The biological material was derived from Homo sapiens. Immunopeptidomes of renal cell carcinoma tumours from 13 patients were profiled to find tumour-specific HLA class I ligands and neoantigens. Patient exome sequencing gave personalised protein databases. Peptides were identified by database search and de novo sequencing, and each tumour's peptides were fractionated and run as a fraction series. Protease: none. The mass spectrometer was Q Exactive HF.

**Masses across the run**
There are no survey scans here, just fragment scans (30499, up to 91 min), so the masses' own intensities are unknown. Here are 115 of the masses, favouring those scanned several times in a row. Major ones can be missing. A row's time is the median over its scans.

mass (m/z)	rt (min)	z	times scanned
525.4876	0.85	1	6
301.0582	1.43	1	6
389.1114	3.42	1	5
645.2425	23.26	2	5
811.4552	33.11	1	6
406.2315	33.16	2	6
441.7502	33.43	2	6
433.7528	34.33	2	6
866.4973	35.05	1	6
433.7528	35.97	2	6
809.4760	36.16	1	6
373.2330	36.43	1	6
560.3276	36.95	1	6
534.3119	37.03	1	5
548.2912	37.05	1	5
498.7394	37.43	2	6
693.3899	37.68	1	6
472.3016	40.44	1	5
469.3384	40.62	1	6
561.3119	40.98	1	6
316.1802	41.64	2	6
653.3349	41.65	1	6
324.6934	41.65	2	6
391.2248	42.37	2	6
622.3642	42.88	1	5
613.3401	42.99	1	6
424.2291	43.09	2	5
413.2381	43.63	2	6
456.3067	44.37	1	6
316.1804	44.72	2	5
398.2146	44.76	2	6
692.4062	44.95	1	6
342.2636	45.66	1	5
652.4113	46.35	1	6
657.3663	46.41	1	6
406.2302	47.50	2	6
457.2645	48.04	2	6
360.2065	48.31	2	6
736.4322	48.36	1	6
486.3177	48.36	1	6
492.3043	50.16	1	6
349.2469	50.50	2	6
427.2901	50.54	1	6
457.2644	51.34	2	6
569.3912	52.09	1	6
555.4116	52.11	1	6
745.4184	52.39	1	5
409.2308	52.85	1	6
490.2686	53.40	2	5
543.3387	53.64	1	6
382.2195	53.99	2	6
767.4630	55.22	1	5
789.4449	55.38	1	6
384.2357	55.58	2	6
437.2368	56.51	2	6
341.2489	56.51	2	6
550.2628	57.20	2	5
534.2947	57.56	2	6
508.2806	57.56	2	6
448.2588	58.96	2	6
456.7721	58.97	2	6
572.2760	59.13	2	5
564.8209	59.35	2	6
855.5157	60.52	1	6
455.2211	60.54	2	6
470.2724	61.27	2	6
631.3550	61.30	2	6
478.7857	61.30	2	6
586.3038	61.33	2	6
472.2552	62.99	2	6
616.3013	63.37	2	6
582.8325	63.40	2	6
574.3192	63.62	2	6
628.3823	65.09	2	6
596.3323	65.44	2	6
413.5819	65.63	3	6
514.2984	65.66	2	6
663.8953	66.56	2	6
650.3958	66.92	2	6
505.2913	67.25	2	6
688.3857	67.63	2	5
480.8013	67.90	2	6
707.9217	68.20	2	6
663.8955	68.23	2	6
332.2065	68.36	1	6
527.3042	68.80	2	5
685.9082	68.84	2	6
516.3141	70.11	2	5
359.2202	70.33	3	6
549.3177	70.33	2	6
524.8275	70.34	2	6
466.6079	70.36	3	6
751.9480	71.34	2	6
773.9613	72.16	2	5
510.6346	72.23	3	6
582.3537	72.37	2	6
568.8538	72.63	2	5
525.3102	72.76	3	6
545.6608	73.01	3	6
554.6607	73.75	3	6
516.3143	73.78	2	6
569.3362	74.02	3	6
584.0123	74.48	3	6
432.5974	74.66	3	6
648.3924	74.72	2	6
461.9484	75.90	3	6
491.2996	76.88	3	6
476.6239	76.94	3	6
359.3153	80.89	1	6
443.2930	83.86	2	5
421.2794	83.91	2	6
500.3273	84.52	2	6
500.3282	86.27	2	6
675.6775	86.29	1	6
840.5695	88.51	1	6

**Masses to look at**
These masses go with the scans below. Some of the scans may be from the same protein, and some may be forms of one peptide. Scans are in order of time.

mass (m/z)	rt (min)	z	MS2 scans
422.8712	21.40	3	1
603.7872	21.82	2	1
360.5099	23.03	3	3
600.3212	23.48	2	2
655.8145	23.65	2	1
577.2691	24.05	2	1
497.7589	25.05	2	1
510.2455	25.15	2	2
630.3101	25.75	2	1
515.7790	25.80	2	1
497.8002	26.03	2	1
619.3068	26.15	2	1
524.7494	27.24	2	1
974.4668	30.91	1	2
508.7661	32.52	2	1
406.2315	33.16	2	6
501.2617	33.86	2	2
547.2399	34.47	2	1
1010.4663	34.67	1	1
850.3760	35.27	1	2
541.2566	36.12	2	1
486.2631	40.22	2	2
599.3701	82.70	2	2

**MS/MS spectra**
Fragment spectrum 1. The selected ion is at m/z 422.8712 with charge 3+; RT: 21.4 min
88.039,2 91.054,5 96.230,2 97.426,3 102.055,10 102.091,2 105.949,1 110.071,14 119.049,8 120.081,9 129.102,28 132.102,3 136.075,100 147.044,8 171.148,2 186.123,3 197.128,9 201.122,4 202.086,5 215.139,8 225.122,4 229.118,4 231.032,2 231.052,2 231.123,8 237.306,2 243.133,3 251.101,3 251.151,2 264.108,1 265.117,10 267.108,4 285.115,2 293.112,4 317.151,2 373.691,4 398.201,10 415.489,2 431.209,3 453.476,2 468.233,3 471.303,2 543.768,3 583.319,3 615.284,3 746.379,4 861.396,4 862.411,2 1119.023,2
Peaks accounted for:
  132.102 y1 +L
  398.201 y3 +HE
  583.319 y5 +GK
  746.379 y6 +Y
  373.691 y6^2+
  861.396 y7 +D
  431.209 y7^2+
  293.112 b2 +YE
  243.133 y2-H2O
  543.768 y9-NH3^2+
  265.117 a2
  186.123 internal GK
  201.122 internal LD-CO
  229.118 internal LD
  267.108 internal HE
  88.039 imm(D)
  102.055 imm(E)
  110.071 imm(H)
  136.075 imm(Y)
Putative IDs: {"YELDYGKHEL": 0.99}
Protein: Tudor domain-containing protein 7 (TDRD7, Q8NHU6)

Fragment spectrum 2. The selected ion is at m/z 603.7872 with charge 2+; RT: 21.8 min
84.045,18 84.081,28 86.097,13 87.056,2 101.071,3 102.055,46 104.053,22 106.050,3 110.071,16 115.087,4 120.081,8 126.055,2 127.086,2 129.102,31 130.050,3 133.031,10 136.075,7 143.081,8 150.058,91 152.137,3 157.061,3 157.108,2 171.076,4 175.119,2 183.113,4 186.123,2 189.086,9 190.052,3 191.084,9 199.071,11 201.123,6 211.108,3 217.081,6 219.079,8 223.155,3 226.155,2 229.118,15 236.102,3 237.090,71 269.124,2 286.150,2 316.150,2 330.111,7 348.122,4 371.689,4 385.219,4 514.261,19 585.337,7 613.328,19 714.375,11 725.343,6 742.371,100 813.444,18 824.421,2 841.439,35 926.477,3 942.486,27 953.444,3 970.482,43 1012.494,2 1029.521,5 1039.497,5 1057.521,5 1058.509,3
Peaks accounted for:
  150.058 y1 +M
  237.090 y2 +S
  286.150 b2 +RE
  385.219 b3 +V
  514.261 b4 +E
  613.328 b5 +V
  742.371 b6 +E
  371.689 b6^2+
  841.439 b7 +V
  970.482 b8 +E
  1057.521 b9 +S
  219.079 y2-H2O
  348.122 y3-H2O
  269.124 b2-NH3
  725.343 b6-NH3
  1039.497 b9-H2O
  585.337 a5
  714.375 a6
  813.444 a7
  942.486 a8
  1029.521 a9
  189.086 internal ES-CO
  199.071 internal ES-H2O
  201.123 internal EV-CO
  211.108 internal EV-H2O
  217.081 internal ES
  229.118 internal EV
  316.150 internal VES
  84.045 imm(E-H2O)
  102.055 imm(E)
  104.053 imm(M)
Putative IDs: {"REVEVEVESM": 0.99}
Protein: Staphylococcal nuclease domain-containing protein 1 (SND1, Q7KZF4)

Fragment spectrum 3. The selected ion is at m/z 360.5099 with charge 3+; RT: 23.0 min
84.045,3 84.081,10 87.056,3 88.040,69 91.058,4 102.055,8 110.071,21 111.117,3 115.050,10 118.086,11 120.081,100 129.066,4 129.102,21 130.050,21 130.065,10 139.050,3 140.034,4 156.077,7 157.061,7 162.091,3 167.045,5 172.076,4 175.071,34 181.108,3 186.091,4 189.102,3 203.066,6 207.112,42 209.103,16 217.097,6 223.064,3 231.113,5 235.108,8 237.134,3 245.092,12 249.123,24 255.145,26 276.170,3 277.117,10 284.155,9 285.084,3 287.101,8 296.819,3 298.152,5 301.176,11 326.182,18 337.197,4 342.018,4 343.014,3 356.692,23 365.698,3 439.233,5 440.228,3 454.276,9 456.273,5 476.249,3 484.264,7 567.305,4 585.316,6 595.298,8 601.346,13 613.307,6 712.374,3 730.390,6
Peaks accounted for:
  118.086 y1 +V
  255.145 y2 +H
  326.182 y3 +A
  454.276 y4 +K
  601.346 y5 +F
  301.176 y5^2+
  730.390 y6 +E
  365.698 y6^2+
  439.233 y7^2+ +F
  203.066 b2 +DS
  237.134 y2-H2O
  712.374 y6-H2O
  356.692 y6-H2O^2+
  88.040 a1
  175.071 a2
  181.108 internal AH-CO
  207.112 internal SF-CO
  209.103 internal AH
  217.097 internal SF-H2O
  235.108 internal SF
  249.123 internal FE-CO
  276.170 internal FK
  277.117 internal FE
  337.197 internal KAH
  476.249 internal EFKA
  484.264 internal FKAH
  84.045 imm(E-H2O)
  84.081 imm(K-NH3)
  102.055 imm(E)
  110.071 imm(H)
  120.081 imm(F)
Putative IDs: {"DSFEFKAHV": 0.99}
Protein: Structural maintenance of chromosomes flexible hinge domain-containing protein 1 (SMCHD1, A6NHR9)

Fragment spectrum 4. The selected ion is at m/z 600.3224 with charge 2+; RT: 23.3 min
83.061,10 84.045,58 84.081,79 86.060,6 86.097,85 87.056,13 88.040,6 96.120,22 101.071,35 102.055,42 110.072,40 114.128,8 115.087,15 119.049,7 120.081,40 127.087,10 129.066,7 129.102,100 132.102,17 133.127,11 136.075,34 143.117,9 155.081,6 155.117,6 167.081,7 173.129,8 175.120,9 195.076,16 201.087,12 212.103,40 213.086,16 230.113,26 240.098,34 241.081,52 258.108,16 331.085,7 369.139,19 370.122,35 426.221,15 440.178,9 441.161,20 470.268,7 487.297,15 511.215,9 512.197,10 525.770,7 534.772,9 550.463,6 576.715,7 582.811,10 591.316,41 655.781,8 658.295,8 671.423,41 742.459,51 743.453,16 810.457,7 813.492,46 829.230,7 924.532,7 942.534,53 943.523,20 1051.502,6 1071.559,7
Peaks accounted for:
  132.102 y1 +L
  487.297 y4 +RQA
  671.423 y6 +AL
  742.459 y7 +A
  813.492 y8 +A
  942.534 y9 +E
  258.108 b2 +QE
  534.772 b10^2+
  470.268 y4-NH3
  924.532 y9-H2O
  240.098 b2-H2O
  241.081 b2-NH3
  369.139 b3-H2O
  370.122 b3-NH3
  440.178 b4-H2O
  441.161 b4-NH3
  511.215 b5-H2O
  512.197 b5-NH3
  426.221 b8-H2O^2+
  525.770 b10-H2O^2+
  101.071 a1
  230.113 a2
  591.316 prec-H2O^2+
  201.087 internal EA
  84.045 imm(E-H2O)
  86.097 imm(L/I)
  102.055 imm(E)
Putative IDs: {"QEEAAALRQAL": 0.99}
Protein: Protein mono-ADP-ribosyltransferase PARP10 (PARP10, Q53GL7)

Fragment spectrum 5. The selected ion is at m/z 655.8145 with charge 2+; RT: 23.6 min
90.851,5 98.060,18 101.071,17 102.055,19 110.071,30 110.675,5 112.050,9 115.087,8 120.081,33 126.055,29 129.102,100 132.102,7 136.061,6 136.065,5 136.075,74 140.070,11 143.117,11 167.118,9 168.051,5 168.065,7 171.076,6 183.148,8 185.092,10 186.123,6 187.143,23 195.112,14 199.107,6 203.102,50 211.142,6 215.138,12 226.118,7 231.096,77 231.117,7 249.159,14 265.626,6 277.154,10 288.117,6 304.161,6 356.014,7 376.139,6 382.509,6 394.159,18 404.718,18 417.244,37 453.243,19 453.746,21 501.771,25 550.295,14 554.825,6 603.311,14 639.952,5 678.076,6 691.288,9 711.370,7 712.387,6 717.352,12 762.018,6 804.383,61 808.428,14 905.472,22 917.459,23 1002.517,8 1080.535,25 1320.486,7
Peaks accounted for:
  132.102 y1 +L
  417.244 y3 +ER
  603.311 y5 +AD
  717.352 y6 +N
  804.383 y7 +S
  917.459 y8 +L
  1080.535 y9 +Y
  231.096 b2 +TE
  394.159 b3 +Y
  691.288 b6-NH3
  203.102 a2
  102.055 imm(E)
  136.075 imm(Y)
Putative IDs: {"TEYLSNADERL": 0.99}
Protein: Cytoplasmic dynein 1 heavy chain 1 (DYNC1H1, Q14204)

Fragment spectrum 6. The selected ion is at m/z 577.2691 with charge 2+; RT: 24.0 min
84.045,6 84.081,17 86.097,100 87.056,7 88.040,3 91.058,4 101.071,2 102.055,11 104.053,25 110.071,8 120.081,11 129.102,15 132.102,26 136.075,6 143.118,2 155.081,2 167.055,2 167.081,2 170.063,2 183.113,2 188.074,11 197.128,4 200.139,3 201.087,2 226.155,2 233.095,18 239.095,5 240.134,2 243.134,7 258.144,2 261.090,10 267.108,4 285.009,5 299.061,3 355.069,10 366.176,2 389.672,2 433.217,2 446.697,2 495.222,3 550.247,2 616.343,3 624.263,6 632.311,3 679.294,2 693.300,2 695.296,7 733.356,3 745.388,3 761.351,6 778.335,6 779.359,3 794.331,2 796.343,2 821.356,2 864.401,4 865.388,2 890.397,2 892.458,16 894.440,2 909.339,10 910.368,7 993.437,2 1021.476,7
Peaks accounted for:
  132.102 y1 +L
  258.144 b2 +KE
  550.247 b4 +YE
  679.294 b5 +E
  794.331 b6 +D
  909.339 b7 +D
  240.134 b2-H2O
  84.045 imm(E-H2O)
  84.081 imm(K-NH3)
  86.097 imm(L/I)
  88.040 imm(D)
  102.055 imm(E)
  136.075 imm(Y)
Putative IDs: {"KEYEEDDIL": 0.99}
Protein: Trimethylguanosine synthase (TGS1, Q96RS0)

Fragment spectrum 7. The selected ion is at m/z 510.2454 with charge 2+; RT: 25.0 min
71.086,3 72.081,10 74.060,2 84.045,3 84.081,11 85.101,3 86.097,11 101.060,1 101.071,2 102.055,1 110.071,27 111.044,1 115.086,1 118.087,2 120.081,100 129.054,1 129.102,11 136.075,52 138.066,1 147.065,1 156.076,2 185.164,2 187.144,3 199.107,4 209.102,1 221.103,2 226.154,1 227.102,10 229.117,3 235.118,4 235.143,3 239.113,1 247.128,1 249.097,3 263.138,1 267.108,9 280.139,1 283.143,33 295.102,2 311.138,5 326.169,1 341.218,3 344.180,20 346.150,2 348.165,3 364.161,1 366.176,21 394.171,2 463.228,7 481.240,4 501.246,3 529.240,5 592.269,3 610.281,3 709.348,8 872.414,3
Peaks accounted for:
  118.087 y1 +V
  247.128 y2 +E
  344.180 y3 +P
  481.240 y4 +H
  610.281 y5 +E
  709.348 y6 +V
  872.414 y7 +Y
  311.138 b2 +FY
  229.117 y2-H2O
  326.169 y3-H2O
  463.228 y4-H2O
  592.269 y5-H2O
  283.143 a2
  199.107 internal PE-CO
  227.102 internal PE
  235.118 internal HP
  235.143 internal YV-CO
  239.113 internal EH-CO
  249.097 internal EH-H2O
  263.138 internal YV
  267.108 internal EH
  346.150 internal EHP-H2O
  348.165 internal VEH-H2O
  364.161 internal EHP
  366.176 internal VEH
  529.240 internal YVEH
  72.081 imm(V)
  84.045 imm(E-H2O)
  102.055 imm(E)
  110.071 imm(H)
  120.081 imm(F)
  136.075 imm(Y)
Putative IDs: {"FYVEHPEV": 0.99}
Protein: Probable ATP-dependent RNA helicase DDX17 (DDX17, Q92841)

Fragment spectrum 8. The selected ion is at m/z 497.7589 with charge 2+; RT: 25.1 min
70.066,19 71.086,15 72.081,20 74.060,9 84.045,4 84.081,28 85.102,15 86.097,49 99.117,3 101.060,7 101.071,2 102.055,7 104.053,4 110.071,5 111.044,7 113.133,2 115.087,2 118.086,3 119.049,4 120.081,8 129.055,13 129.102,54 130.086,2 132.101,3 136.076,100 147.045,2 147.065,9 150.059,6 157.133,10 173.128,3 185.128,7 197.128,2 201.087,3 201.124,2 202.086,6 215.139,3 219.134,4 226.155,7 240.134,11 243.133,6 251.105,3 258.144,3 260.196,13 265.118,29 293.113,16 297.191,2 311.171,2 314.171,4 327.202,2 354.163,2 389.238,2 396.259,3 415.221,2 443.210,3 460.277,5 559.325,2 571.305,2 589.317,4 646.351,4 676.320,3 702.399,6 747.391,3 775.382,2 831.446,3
Peaks accounted for:
  132.101 y1 +L
  260.196 y2 +K
  389.238 y3 +E
  460.277 y4 +A
  589.317 y5 +E
  702.399 y6 +L
  831.446 y7 +E
  293.113 b2 +YE
  571.305 y5-H2O
  265.118 a2
  314.171 internal LEA
  443.210 internal ELEA
  84.045 imm(E-H2O)
  84.081 imm(K-NH3)
  86.097 imm(L/I)
  102.055 imm(E)
  136.076 imm(Y)
Putative IDs: {"YELEAEKL": 0.99}
Protein: Periplakin (PPL, O60437)

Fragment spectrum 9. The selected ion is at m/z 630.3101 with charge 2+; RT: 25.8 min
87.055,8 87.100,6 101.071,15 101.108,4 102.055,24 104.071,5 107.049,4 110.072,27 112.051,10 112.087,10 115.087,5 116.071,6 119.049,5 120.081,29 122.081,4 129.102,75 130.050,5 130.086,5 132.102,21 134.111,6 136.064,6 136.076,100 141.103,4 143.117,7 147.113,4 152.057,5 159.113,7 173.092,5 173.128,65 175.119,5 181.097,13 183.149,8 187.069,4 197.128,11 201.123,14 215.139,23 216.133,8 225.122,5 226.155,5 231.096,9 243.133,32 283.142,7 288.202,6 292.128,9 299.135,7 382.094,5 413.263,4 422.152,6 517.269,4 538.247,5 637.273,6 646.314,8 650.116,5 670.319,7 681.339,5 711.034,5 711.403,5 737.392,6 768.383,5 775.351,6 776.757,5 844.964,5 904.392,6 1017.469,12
Peaks accounted for:
  132.102 y1 +L
  288.202 y2 +R
  517.269 y4 +ND
  646.314 y5 +E
  775.351 y6 +E
  904.392 y7 +E
  1017.469 y8 +L
  243.133 b2 +LE
  225.122 b2-H2O
  215.139 a2
  87.055 imm(N)
  102.055 imm(E)
  112.087 imm(R-NH3)
Putative IDs: {"LELEEENDRL": 0.99}
Protein: Golgin subfamily B member 1 (GOLGB1, Q14789)

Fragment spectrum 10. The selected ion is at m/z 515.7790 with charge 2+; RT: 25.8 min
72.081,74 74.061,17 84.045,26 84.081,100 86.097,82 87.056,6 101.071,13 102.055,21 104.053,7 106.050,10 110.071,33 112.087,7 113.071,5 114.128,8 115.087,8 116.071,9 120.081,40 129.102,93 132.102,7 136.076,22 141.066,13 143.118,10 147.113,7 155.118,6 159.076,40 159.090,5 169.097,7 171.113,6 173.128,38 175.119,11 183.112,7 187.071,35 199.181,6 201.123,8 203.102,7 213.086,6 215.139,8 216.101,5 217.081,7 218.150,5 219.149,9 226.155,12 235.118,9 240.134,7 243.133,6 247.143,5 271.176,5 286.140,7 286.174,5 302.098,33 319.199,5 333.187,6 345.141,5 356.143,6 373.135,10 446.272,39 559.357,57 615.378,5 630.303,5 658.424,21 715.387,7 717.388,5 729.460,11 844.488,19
Peaks accounted for:
  132.102 y1 +L
  446.272 y4 +SAR
  559.357 y5 +I
  658.424 y6 +V
  729.460 y7 +A
  844.488 y8 +D
  187.071 b2 +GE
  302.098 b3 +D
  373.135 b4 +A
  271.176 y2-NH3
  159.076 a2
  345.141 a4
  286.140 internal DAV
  72.081 imm(V)
  84.045 imm(E-H2O)
  86.097 imm(L/I)
  102.055 imm(E)
  112.087 imm(R-NH3)
Putative IDs: {"GEDAVISARL": 0.99}
Protein: Envoplakin (EVPL, Q92817)

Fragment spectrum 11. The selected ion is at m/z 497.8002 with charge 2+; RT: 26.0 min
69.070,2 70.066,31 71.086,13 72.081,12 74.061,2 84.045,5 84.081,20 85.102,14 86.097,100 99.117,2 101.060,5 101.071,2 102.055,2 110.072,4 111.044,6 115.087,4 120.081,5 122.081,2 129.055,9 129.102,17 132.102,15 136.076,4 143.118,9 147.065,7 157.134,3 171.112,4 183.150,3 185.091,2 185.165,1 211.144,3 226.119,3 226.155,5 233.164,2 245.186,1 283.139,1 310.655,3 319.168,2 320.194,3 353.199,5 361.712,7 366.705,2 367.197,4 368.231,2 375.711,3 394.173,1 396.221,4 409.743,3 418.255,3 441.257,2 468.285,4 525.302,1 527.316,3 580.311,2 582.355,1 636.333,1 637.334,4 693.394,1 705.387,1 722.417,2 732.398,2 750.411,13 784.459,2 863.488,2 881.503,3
Peaks accounted for:
  132.102 y1 +I
  245.186 y2 +I
  527.316 y5 +PQG
  784.459 y7 +KE
  881.503 y8 +P
  441.257 y8^2+
  211.144 b2 +LP
  468.285 b4 +KE
  693.394 b6 +PQ
  750.411 b7 +G
  375.711 b7^2+
  863.488 b8 +I
  732.398 b7-H2O
  366.705 b7-H2O^2+
  367.197 b7-NH3^2+
  183.150 a2
  722.417 a7
  143.118 internal GI-CO
  171.112 internal GI
  226.119 internal PQ
  226.155 internal PK
  283.139 internal PQG
  396.221 internal PQGI
  580.311 internal PKEPQ
  637.334 internal PKEPQG
  70.066 imm(P)
  84.045 imm(E-H2O)
  84.081 imm(K-NH3)
  86.097 imm(L/I)
  101.071 imm(Q)
  102.055 imm(E)
Putative IDs: {"LPKEPQGII": 0.98}
Protein: Exosome complex component 10 (EXOSC10, Q01780)

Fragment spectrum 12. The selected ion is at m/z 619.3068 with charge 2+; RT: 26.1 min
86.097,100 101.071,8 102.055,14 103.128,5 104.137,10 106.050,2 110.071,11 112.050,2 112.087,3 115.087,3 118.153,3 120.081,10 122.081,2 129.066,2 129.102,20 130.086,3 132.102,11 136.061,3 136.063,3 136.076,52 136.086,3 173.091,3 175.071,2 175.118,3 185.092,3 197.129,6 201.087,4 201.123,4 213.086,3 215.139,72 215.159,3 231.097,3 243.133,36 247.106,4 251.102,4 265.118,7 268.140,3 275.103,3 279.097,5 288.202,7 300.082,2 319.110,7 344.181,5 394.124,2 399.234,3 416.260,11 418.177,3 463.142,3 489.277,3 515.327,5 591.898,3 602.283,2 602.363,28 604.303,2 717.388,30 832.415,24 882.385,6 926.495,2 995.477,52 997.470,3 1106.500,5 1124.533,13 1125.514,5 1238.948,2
Peaks accounted for:
  132.102 y1 +L
  288.202 y2 +R
  416.260 y3 +Q
  515.327 y4 +V
  602.363 y5 +S
  717.388 y6 +D
  832.415 y7 +D
  995.477 y8 +Y
  1124.533 y9 +E
  243.133 b2 +LE
  1106.500 b9
  399.234 y3-NH3
  215.139 a2
  251.102 internal YD-CO
  279.097 internal YD
  394.124 internal YDD
  86.097 imm(L/I)
  101.071 imm(Q)
  102.055 imm(E)
  112.087 imm(R-NH3)
  136.076 imm(Y)
Putative IDs: {"LEYDDSVQRL": 0.99}
Protein: Angiopoietin-2 (ANGPT2, O15123)

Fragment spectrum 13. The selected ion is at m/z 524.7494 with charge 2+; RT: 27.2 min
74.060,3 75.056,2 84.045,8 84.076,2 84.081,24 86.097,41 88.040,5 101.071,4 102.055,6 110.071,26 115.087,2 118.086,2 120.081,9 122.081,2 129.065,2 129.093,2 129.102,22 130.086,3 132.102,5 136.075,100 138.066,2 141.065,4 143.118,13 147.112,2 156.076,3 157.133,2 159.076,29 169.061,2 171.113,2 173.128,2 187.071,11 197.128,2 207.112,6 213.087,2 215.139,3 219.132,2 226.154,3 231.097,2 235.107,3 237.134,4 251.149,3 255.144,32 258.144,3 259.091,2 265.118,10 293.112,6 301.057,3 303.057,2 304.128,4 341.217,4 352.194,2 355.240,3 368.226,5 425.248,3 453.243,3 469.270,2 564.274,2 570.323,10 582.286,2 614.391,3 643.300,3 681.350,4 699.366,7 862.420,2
Peaks accounted for:
  118.086 y1 +V
  255.144 y2 +H
  368.226 y3 +L
  469.270 y4 +T
  570.323 y5 +T
  699.366 y6 +E
  862.420 y7 +Y
  187.071 b2 +DA
  237.134 y2-H2O
  681.350 y6-H2O
  169.061 b2-H2O
  88.040 a1
  159.076 a2
  197.128 internal TL-H2O
  207.112 internal AY-CO
  213.087 internal ET-H2O
  215.139 internal TL
  231.097 internal ET
  235.107 internal AY
  251.149 internal LH
  265.118 internal YE-CO
  293.112 internal YE
  453.243 internal TTLH
  74.060 imm(T)
  84.045 imm(E-H2O)
  86.097 imm(L/I)
  102.055 imm(E)
  110.071 imm(H)
  136.075 imm(Y)
Putative IDs: {"DAYETTLHV": 0.99}
Protein: Integrin alpha-4 (ITGA4, P13612)

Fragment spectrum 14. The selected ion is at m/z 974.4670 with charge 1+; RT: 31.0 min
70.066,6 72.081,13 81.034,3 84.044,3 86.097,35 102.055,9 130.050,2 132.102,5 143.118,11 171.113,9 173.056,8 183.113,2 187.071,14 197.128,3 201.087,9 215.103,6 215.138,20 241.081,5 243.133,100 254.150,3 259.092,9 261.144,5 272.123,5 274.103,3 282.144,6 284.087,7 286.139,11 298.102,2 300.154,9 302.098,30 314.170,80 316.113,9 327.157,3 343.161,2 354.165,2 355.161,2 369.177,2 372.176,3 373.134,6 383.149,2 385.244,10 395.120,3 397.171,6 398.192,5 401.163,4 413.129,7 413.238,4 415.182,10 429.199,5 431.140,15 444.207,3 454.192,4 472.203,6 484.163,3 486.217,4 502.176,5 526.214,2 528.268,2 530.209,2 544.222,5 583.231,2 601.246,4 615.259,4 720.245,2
Peaks accounted for:
  132.102 y1 +L
  261.144 y2 +E
  243.133 b2 +IE
  314.170 b3 +A
  413.238 b4 +V
  528.268 b5 +D
  372.176 y3-H2O
  429.199 y4-H2O
  544.222 y5-H2O
  215.138 a2
  385.244 a4
  143.118 internal AV-CO
  171.113 internal AV
  173.056 internal DG
  201.087 internal EA
  215.103 internal VD
  241.081 internal EE-H2O
  259.092 internal EE
  272.123 internal VDG
  282.144 internal EAV-H2O
  286.139 internal AVD
  298.102 internal GEE-H2O
  300.154 internal EAV
  316.113 internal GEE
  343.161 internal AVDG
  415.182 internal EAVD
  431.140 internal DGEE
  72.081 imm(V)
  84.044 imm(E-H2O)
  86.097 imm(L/I)
  102.055 imm(E)
Putative IDs: {"IEAVDGEEL": 0.95}
Protein: Prenylated Rab acceptor protein 1 (RABAC1, Q9UI14)
Probably co-isolated: EGDVAELEL, charge 1, m/z 974.47; its peaks: b2 187.071, b3 302.098, b4 401.163, b5 472.203, b6 601.246

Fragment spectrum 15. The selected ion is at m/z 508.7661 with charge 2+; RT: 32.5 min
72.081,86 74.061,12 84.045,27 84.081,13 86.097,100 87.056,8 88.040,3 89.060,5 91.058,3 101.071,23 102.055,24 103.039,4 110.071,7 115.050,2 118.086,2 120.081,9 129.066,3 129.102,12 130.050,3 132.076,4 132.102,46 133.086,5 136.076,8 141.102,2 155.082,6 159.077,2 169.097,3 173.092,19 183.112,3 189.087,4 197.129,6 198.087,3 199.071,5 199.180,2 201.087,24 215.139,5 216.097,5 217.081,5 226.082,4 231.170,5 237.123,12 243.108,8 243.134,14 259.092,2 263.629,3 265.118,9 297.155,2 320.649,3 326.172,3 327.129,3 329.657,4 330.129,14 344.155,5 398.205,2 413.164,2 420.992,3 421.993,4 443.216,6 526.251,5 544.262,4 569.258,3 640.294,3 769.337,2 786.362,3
Peaks accounted for:
  132.102 y1 +L
  231.170 y2 +V
  201.087 b2 +AE
  330.129 b3 +E
  443.216 b4 +L
  544.262 b5 +T
  786.362 b7 +NQ
  526.251 b5-H2O
  640.294 b6-H2O
  769.337 b7-NH3
  173.092 a2
  197.129 internal LT-H2O
  198.087 internal TN-H2O
  215.139 internal LT
  216.097 internal TN
  243.108 internal NQ
  243.134 internal EL
  259.092 internal EE
  344.155 internal TNQ
  72.081 imm(V)
  74.061 imm(T)
  84.045 imm(E-H2O)
  86.097 imm(L/I)
  87.056 imm(N)
  101.071 imm(Q)
  102.055 imm(E)
Putative IDs: {"AEELTNQVL": 0.99}
Protein: Arf-GAP with Rho-GAP domain, ANK repeat and PH domain-containing protein 3 (ARAP3, Q8WWN8)

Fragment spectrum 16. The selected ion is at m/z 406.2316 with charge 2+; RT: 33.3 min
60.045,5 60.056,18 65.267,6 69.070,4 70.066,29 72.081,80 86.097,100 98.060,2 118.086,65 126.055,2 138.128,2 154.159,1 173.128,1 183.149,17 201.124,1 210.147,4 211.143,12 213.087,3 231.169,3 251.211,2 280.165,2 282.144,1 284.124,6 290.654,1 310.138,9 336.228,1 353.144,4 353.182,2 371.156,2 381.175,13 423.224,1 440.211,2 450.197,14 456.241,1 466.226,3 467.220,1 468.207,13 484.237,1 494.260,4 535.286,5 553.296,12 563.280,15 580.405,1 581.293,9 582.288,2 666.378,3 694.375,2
Peaks accounted for:
  118.086 y1 +V
  231.169 y2 +L
  284.124 b3 +PEG
  381.175 b4 +P
  468.207 b5 +S
  581.293 b6 +L
  694.375 b7 +L
  450.197 b5-H2O
  563.280 b6-H2O
  353.182 a4
  440.211 a5
  553.296 a6
  666.378 a7
  173.128 internal SL-CO
  201.124 internal SL
  371.156 internal EGPS
  60.045 imm(S)
  70.066 imm(P)
  72.081 imm(V)
  86.097 imm(L/I)
Putative IDs: {"PEGPSLLV": 0.80}
Protein: Methyl-CpG-binding domain protein 6 (MBD6, Q96DN6), if the peptide is right

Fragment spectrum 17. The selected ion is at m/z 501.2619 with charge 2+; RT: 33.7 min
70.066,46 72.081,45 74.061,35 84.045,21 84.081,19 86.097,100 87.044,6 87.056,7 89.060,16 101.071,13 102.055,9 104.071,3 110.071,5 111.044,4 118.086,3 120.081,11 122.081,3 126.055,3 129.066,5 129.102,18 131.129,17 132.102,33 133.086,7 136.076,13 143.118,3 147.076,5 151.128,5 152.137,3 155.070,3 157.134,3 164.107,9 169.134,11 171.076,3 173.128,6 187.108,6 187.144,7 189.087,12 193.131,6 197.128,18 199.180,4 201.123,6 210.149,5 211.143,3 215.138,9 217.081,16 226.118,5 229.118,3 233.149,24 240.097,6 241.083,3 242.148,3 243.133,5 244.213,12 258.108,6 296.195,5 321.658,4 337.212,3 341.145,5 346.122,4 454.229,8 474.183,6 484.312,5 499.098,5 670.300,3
Peaks accounted for:
  132.102 y1 +L
  233.149 y2 +T
  217.081 b2 +SE
  346.122 b3 +E
  474.183 b4 +Q
  670.300 b6 +PV
  215.138 y2-H2O
  189.087 a2
  169.134 internal PV-CO
  173.128 internal VT-CO
  197.128 internal PV
  201.123 internal VT
  226.118 internal QP
  240.097 internal EQ-H2O
  258.108 internal EQ
  296.195 internal PVV
  454.229 internal EQPV
  70.066 imm(P)
  72.081 imm(V)
  74.061 imm(T)
  84.045 imm(E-H2O)
  86.097 imm(L/I)
  101.071 imm(Q)
  102.055 imm(E)
Putative IDs: {"SEEQPVVTL": 0.98}
Protein: Nuclear autoantigenic sperm protein (NASP, P49321)

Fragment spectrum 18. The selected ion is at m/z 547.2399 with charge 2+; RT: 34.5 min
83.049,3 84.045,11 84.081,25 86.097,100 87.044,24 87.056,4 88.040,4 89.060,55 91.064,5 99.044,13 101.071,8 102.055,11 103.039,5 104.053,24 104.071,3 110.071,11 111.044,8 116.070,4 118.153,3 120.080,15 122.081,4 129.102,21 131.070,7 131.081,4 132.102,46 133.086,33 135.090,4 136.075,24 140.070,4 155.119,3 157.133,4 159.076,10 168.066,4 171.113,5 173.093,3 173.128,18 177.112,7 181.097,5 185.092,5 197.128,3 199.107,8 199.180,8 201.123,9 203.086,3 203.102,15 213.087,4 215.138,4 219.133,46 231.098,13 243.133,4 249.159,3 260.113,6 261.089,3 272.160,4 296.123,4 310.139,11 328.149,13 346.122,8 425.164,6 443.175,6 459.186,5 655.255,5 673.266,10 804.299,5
Peaks accounted for:
  132.102 y1 +L
  219.133 y2 +S
  231.098 b2 +TE
  346.122 b3 +D
  443.175 b4 +P
  673.266 b6 +TE
  804.299 b7 +M
  201.123 y2-H2O
  272.160 y3-H2O
  213.087 b2-H2O
  425.164 b4-H2O
  655.255 b6-H2O
  203.102 a2
  310.139 internal PTE-H2O
  328.149 internal PTE
  459.186 internal PTEM
  84.045 imm(E-H2O)
  86.097 imm(L/I)
  88.040 imm(D)
  102.055 imm(E)
  104.053 imm(M)
Putative IDs: {"TEDPTEMASL": 0.99}
Protein: Protein FAM174C (FAM174C, Q9BVV8)

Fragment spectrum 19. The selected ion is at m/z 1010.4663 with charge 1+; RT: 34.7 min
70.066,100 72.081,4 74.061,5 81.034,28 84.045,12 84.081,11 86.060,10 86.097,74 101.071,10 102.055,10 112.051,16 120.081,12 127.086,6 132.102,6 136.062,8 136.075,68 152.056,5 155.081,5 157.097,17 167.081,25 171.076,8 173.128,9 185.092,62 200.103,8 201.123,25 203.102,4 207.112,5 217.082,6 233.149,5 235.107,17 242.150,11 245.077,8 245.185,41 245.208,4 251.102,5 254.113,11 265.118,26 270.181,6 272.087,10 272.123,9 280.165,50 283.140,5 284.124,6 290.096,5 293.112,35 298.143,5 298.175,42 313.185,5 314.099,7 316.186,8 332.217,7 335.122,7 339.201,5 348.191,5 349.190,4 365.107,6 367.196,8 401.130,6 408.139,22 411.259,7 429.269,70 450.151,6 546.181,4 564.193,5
Peaks accounted for:
  132.102 y1 +L
  245.185 y2 +L
  332.217 y3 +S
  429.269 y4 +P
  293.112 b2 +YE
  408.139 b3 +D
  411.259 y4-H2O
  564.193 b5-H2O
  265.118 a2
  157.097 internal SP-CO
  167.081 internal SP-H2O
  173.128 internal SL-CO
  185.092 internal SP
  201.123 internal SL
  217.082 internal ED-CO
  245.077 internal ED
  254.113 internal SSP-H2O
  272.087 internal DSS-H2O
  272.123 internal SSP
  280.165 internal PSL-H2O
  290.096 internal DSS
  298.175 internal PSL
  70.066 imm(P)
  84.045 imm(E-H2O)
  86.097 imm(L/I)
  102.055 imm(E)
  136.075 imm(Y)
Putative IDs: {"YEDSSPSLL": 0.50, "YEDSSLPSI": 0.50}
Protein: Tripartite motif-containing protein 6 (TRIM6, Q9C030), if the peptide is right

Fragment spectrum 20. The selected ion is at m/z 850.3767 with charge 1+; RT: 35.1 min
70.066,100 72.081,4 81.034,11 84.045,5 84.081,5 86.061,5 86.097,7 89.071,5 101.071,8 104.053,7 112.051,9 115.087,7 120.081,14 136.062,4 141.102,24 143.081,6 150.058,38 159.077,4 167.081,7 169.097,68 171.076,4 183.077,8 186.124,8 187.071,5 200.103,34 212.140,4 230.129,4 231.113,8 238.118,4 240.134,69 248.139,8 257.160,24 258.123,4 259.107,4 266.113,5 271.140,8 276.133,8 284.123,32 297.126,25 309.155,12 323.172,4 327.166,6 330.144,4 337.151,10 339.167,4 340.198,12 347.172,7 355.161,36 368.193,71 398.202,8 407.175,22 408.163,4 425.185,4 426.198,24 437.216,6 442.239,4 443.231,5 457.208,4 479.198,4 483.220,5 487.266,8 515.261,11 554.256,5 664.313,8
Peaks accounted for:
  150.058 y1 +M
  297.126 y2 +F
  425.185 y3 +Q
  664.313 y6 +PAA
  187.071 b2 +DA
  284.123 b3 +P
  355.161 b4 +A
  426.198 b5 +A
  554.256 b6 +Q
  407.175 y3-H2O
  479.198 y4-NH3
  337.151 b4-H2O
  159.077 a2
  327.166 a4
  398.202 a5
  240.134 internal APA
  271.140 internal AAQ
  347.172 internal AQF
  368.193 internal PAAQ
  515.261 internal PAAQF
  70.066 imm(P)
  84.045 imm(Q-NH3)
  101.071 imm(Q)
  104.053 imm(M)
  120.081 imm(F)
Putative IDs: {"DAPAAQFM": 0.99}
Protein: Kelch-like ECH-associated protein 1 (KEAP1, Q14145)

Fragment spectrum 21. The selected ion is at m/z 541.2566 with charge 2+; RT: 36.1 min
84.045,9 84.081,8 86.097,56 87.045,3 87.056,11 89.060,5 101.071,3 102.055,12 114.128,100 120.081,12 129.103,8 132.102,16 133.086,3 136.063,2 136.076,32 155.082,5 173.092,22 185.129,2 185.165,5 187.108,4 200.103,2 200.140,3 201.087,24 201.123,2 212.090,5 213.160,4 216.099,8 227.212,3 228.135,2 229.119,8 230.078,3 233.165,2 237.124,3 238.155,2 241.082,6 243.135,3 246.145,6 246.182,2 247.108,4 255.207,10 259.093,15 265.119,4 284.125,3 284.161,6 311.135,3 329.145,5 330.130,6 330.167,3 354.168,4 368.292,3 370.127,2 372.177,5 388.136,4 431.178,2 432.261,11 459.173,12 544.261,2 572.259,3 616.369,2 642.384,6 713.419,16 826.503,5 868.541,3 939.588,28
Peaks accounted for:
  132.102 y1 +L
  246.145 y2 +N
  201.087 b2 +AE
  330.130 b3 +E
  459.173 b4 +E
  572.259 b5 +I
  228.135 y2-H2O
  229.119 y2-NH3
  330.167 y3-NH3
  173.092 a2
  431.178 a4
  544.261 a5
  354.168 internal EEI-H2O
  370.127 internal EEE-H2O
  372.177 internal EEI
  388.136 internal EEE
  84.045 imm(E-H2O)
  86.097 imm(L/I)
  87.056 imm(N)
  102.055 imm(E)
  136.076 imm(Y)
Putative IDs: {"AEEEIYTNL": 0.99}
Protein: Exocyst complex component 6B (EXOC6B, Q9Y2D4)

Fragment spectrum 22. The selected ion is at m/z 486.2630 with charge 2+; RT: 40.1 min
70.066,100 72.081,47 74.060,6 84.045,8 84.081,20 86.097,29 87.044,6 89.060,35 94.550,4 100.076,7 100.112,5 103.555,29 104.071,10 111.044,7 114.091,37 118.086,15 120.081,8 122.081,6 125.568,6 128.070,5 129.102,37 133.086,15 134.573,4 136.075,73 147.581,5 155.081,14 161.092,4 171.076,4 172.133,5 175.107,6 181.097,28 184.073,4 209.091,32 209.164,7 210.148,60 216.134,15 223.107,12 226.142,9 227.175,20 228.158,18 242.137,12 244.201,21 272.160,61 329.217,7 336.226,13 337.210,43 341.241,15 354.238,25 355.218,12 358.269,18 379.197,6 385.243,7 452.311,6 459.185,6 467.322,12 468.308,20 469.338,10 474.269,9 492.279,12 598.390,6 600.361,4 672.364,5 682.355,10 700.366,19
Peaks accounted for:
  118.086 y1 +V
  175.107 y2 +G
  272.160 y3 +P
  385.243 y4 +L
  209.091 b2 +(pyro)-QP
  459.185 b4 +YS
  700.366 b6 +KL
  100.076 y1-H2O
  682.355 b6-H2O
  84.045 a1
  181.097 a2
  672.364 a6
  329.217 internal SKL
  379.197 internal YSK
  492.279 internal YSKL
  70.066 imm(P)
  72.081 imm(V)
  84.081 imm(K-NH3)
  86.097 imm(L/I)
  136.075 imm(Y)
Putative IDs: {"(pyro)-QPYSKLPGV": 0.99}
Protein: Ceramide glucosyltransferase (UGCG, Q16739)

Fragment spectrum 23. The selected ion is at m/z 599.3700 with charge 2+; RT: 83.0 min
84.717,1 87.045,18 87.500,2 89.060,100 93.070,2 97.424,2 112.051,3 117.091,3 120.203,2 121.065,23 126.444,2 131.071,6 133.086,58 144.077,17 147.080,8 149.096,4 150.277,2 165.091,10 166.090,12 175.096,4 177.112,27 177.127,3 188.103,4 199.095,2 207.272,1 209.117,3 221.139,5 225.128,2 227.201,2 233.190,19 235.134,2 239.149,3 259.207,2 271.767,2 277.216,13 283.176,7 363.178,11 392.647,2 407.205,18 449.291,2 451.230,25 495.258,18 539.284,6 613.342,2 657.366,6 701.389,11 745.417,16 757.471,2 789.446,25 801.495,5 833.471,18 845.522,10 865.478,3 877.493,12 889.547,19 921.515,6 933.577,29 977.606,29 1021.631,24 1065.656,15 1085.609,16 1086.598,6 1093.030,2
Peaks accounted for: none made
Putative IDs: unknown

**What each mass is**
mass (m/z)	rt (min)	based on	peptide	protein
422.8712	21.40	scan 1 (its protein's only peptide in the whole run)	YELDYGKHEL	TDRD7 (rests on one peptide)
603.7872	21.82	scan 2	REVEVEVESM	SND1
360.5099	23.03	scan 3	DSFEFKAHV	SMCHD1
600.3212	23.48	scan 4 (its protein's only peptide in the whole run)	QEEAAALRQAL	PARP10 (rests on one peptide)
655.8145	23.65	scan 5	TEYLSNADERL	DYNC1H1
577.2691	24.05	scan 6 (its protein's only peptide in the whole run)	KEYEEDDIL	TGS1 (rests on one peptide)
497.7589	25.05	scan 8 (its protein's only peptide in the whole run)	YELEAEKL	PPL (rests on one peptide)
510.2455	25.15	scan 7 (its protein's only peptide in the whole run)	FYVEHPEV	DDX17 (rests on one peptide)
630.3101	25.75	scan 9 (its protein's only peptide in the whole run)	LELEEENDRL	GOLGB1 (rests on one peptide)
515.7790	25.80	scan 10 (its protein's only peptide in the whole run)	GEDAVISARL	EVPL (rests on one peptide)
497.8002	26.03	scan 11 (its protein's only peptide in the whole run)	LPKEPQGII	EXOSC10 (rests on one peptide)
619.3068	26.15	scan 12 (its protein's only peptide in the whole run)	LEYDDSVQRL	ANGPT2 (rests on one peptide)
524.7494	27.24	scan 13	DAYETTLHV	ITGA4
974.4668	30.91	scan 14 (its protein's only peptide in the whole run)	IEAVDGEEL	RABAC1 (rests on one peptide)
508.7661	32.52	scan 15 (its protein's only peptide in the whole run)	AEELTNQVL	ARAP3 (rests on one peptide)
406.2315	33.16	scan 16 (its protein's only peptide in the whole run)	PEGPSLLV (uncertain)	MBD6, if the peptide is right (rests on one peptide)
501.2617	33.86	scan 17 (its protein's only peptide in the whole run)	SEEQPVVTL	NASP (rests on one peptide)
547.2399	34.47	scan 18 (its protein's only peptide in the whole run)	TEDPTEMASL	FAM174C (rests on one peptide)
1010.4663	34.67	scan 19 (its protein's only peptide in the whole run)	YEDSSPSLL (uncertain)	TRIM6, if the peptide is right (rests on one peptide)
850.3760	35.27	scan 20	DAPAAQFM	KEAP1
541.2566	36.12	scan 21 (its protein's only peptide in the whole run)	AEEEIYTNL	EXOC6B (rests on one peptide)
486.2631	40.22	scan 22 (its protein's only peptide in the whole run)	(pyro)-QPYSKLPGV	UGCG (rests on one peptide)
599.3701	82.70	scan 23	unknown	-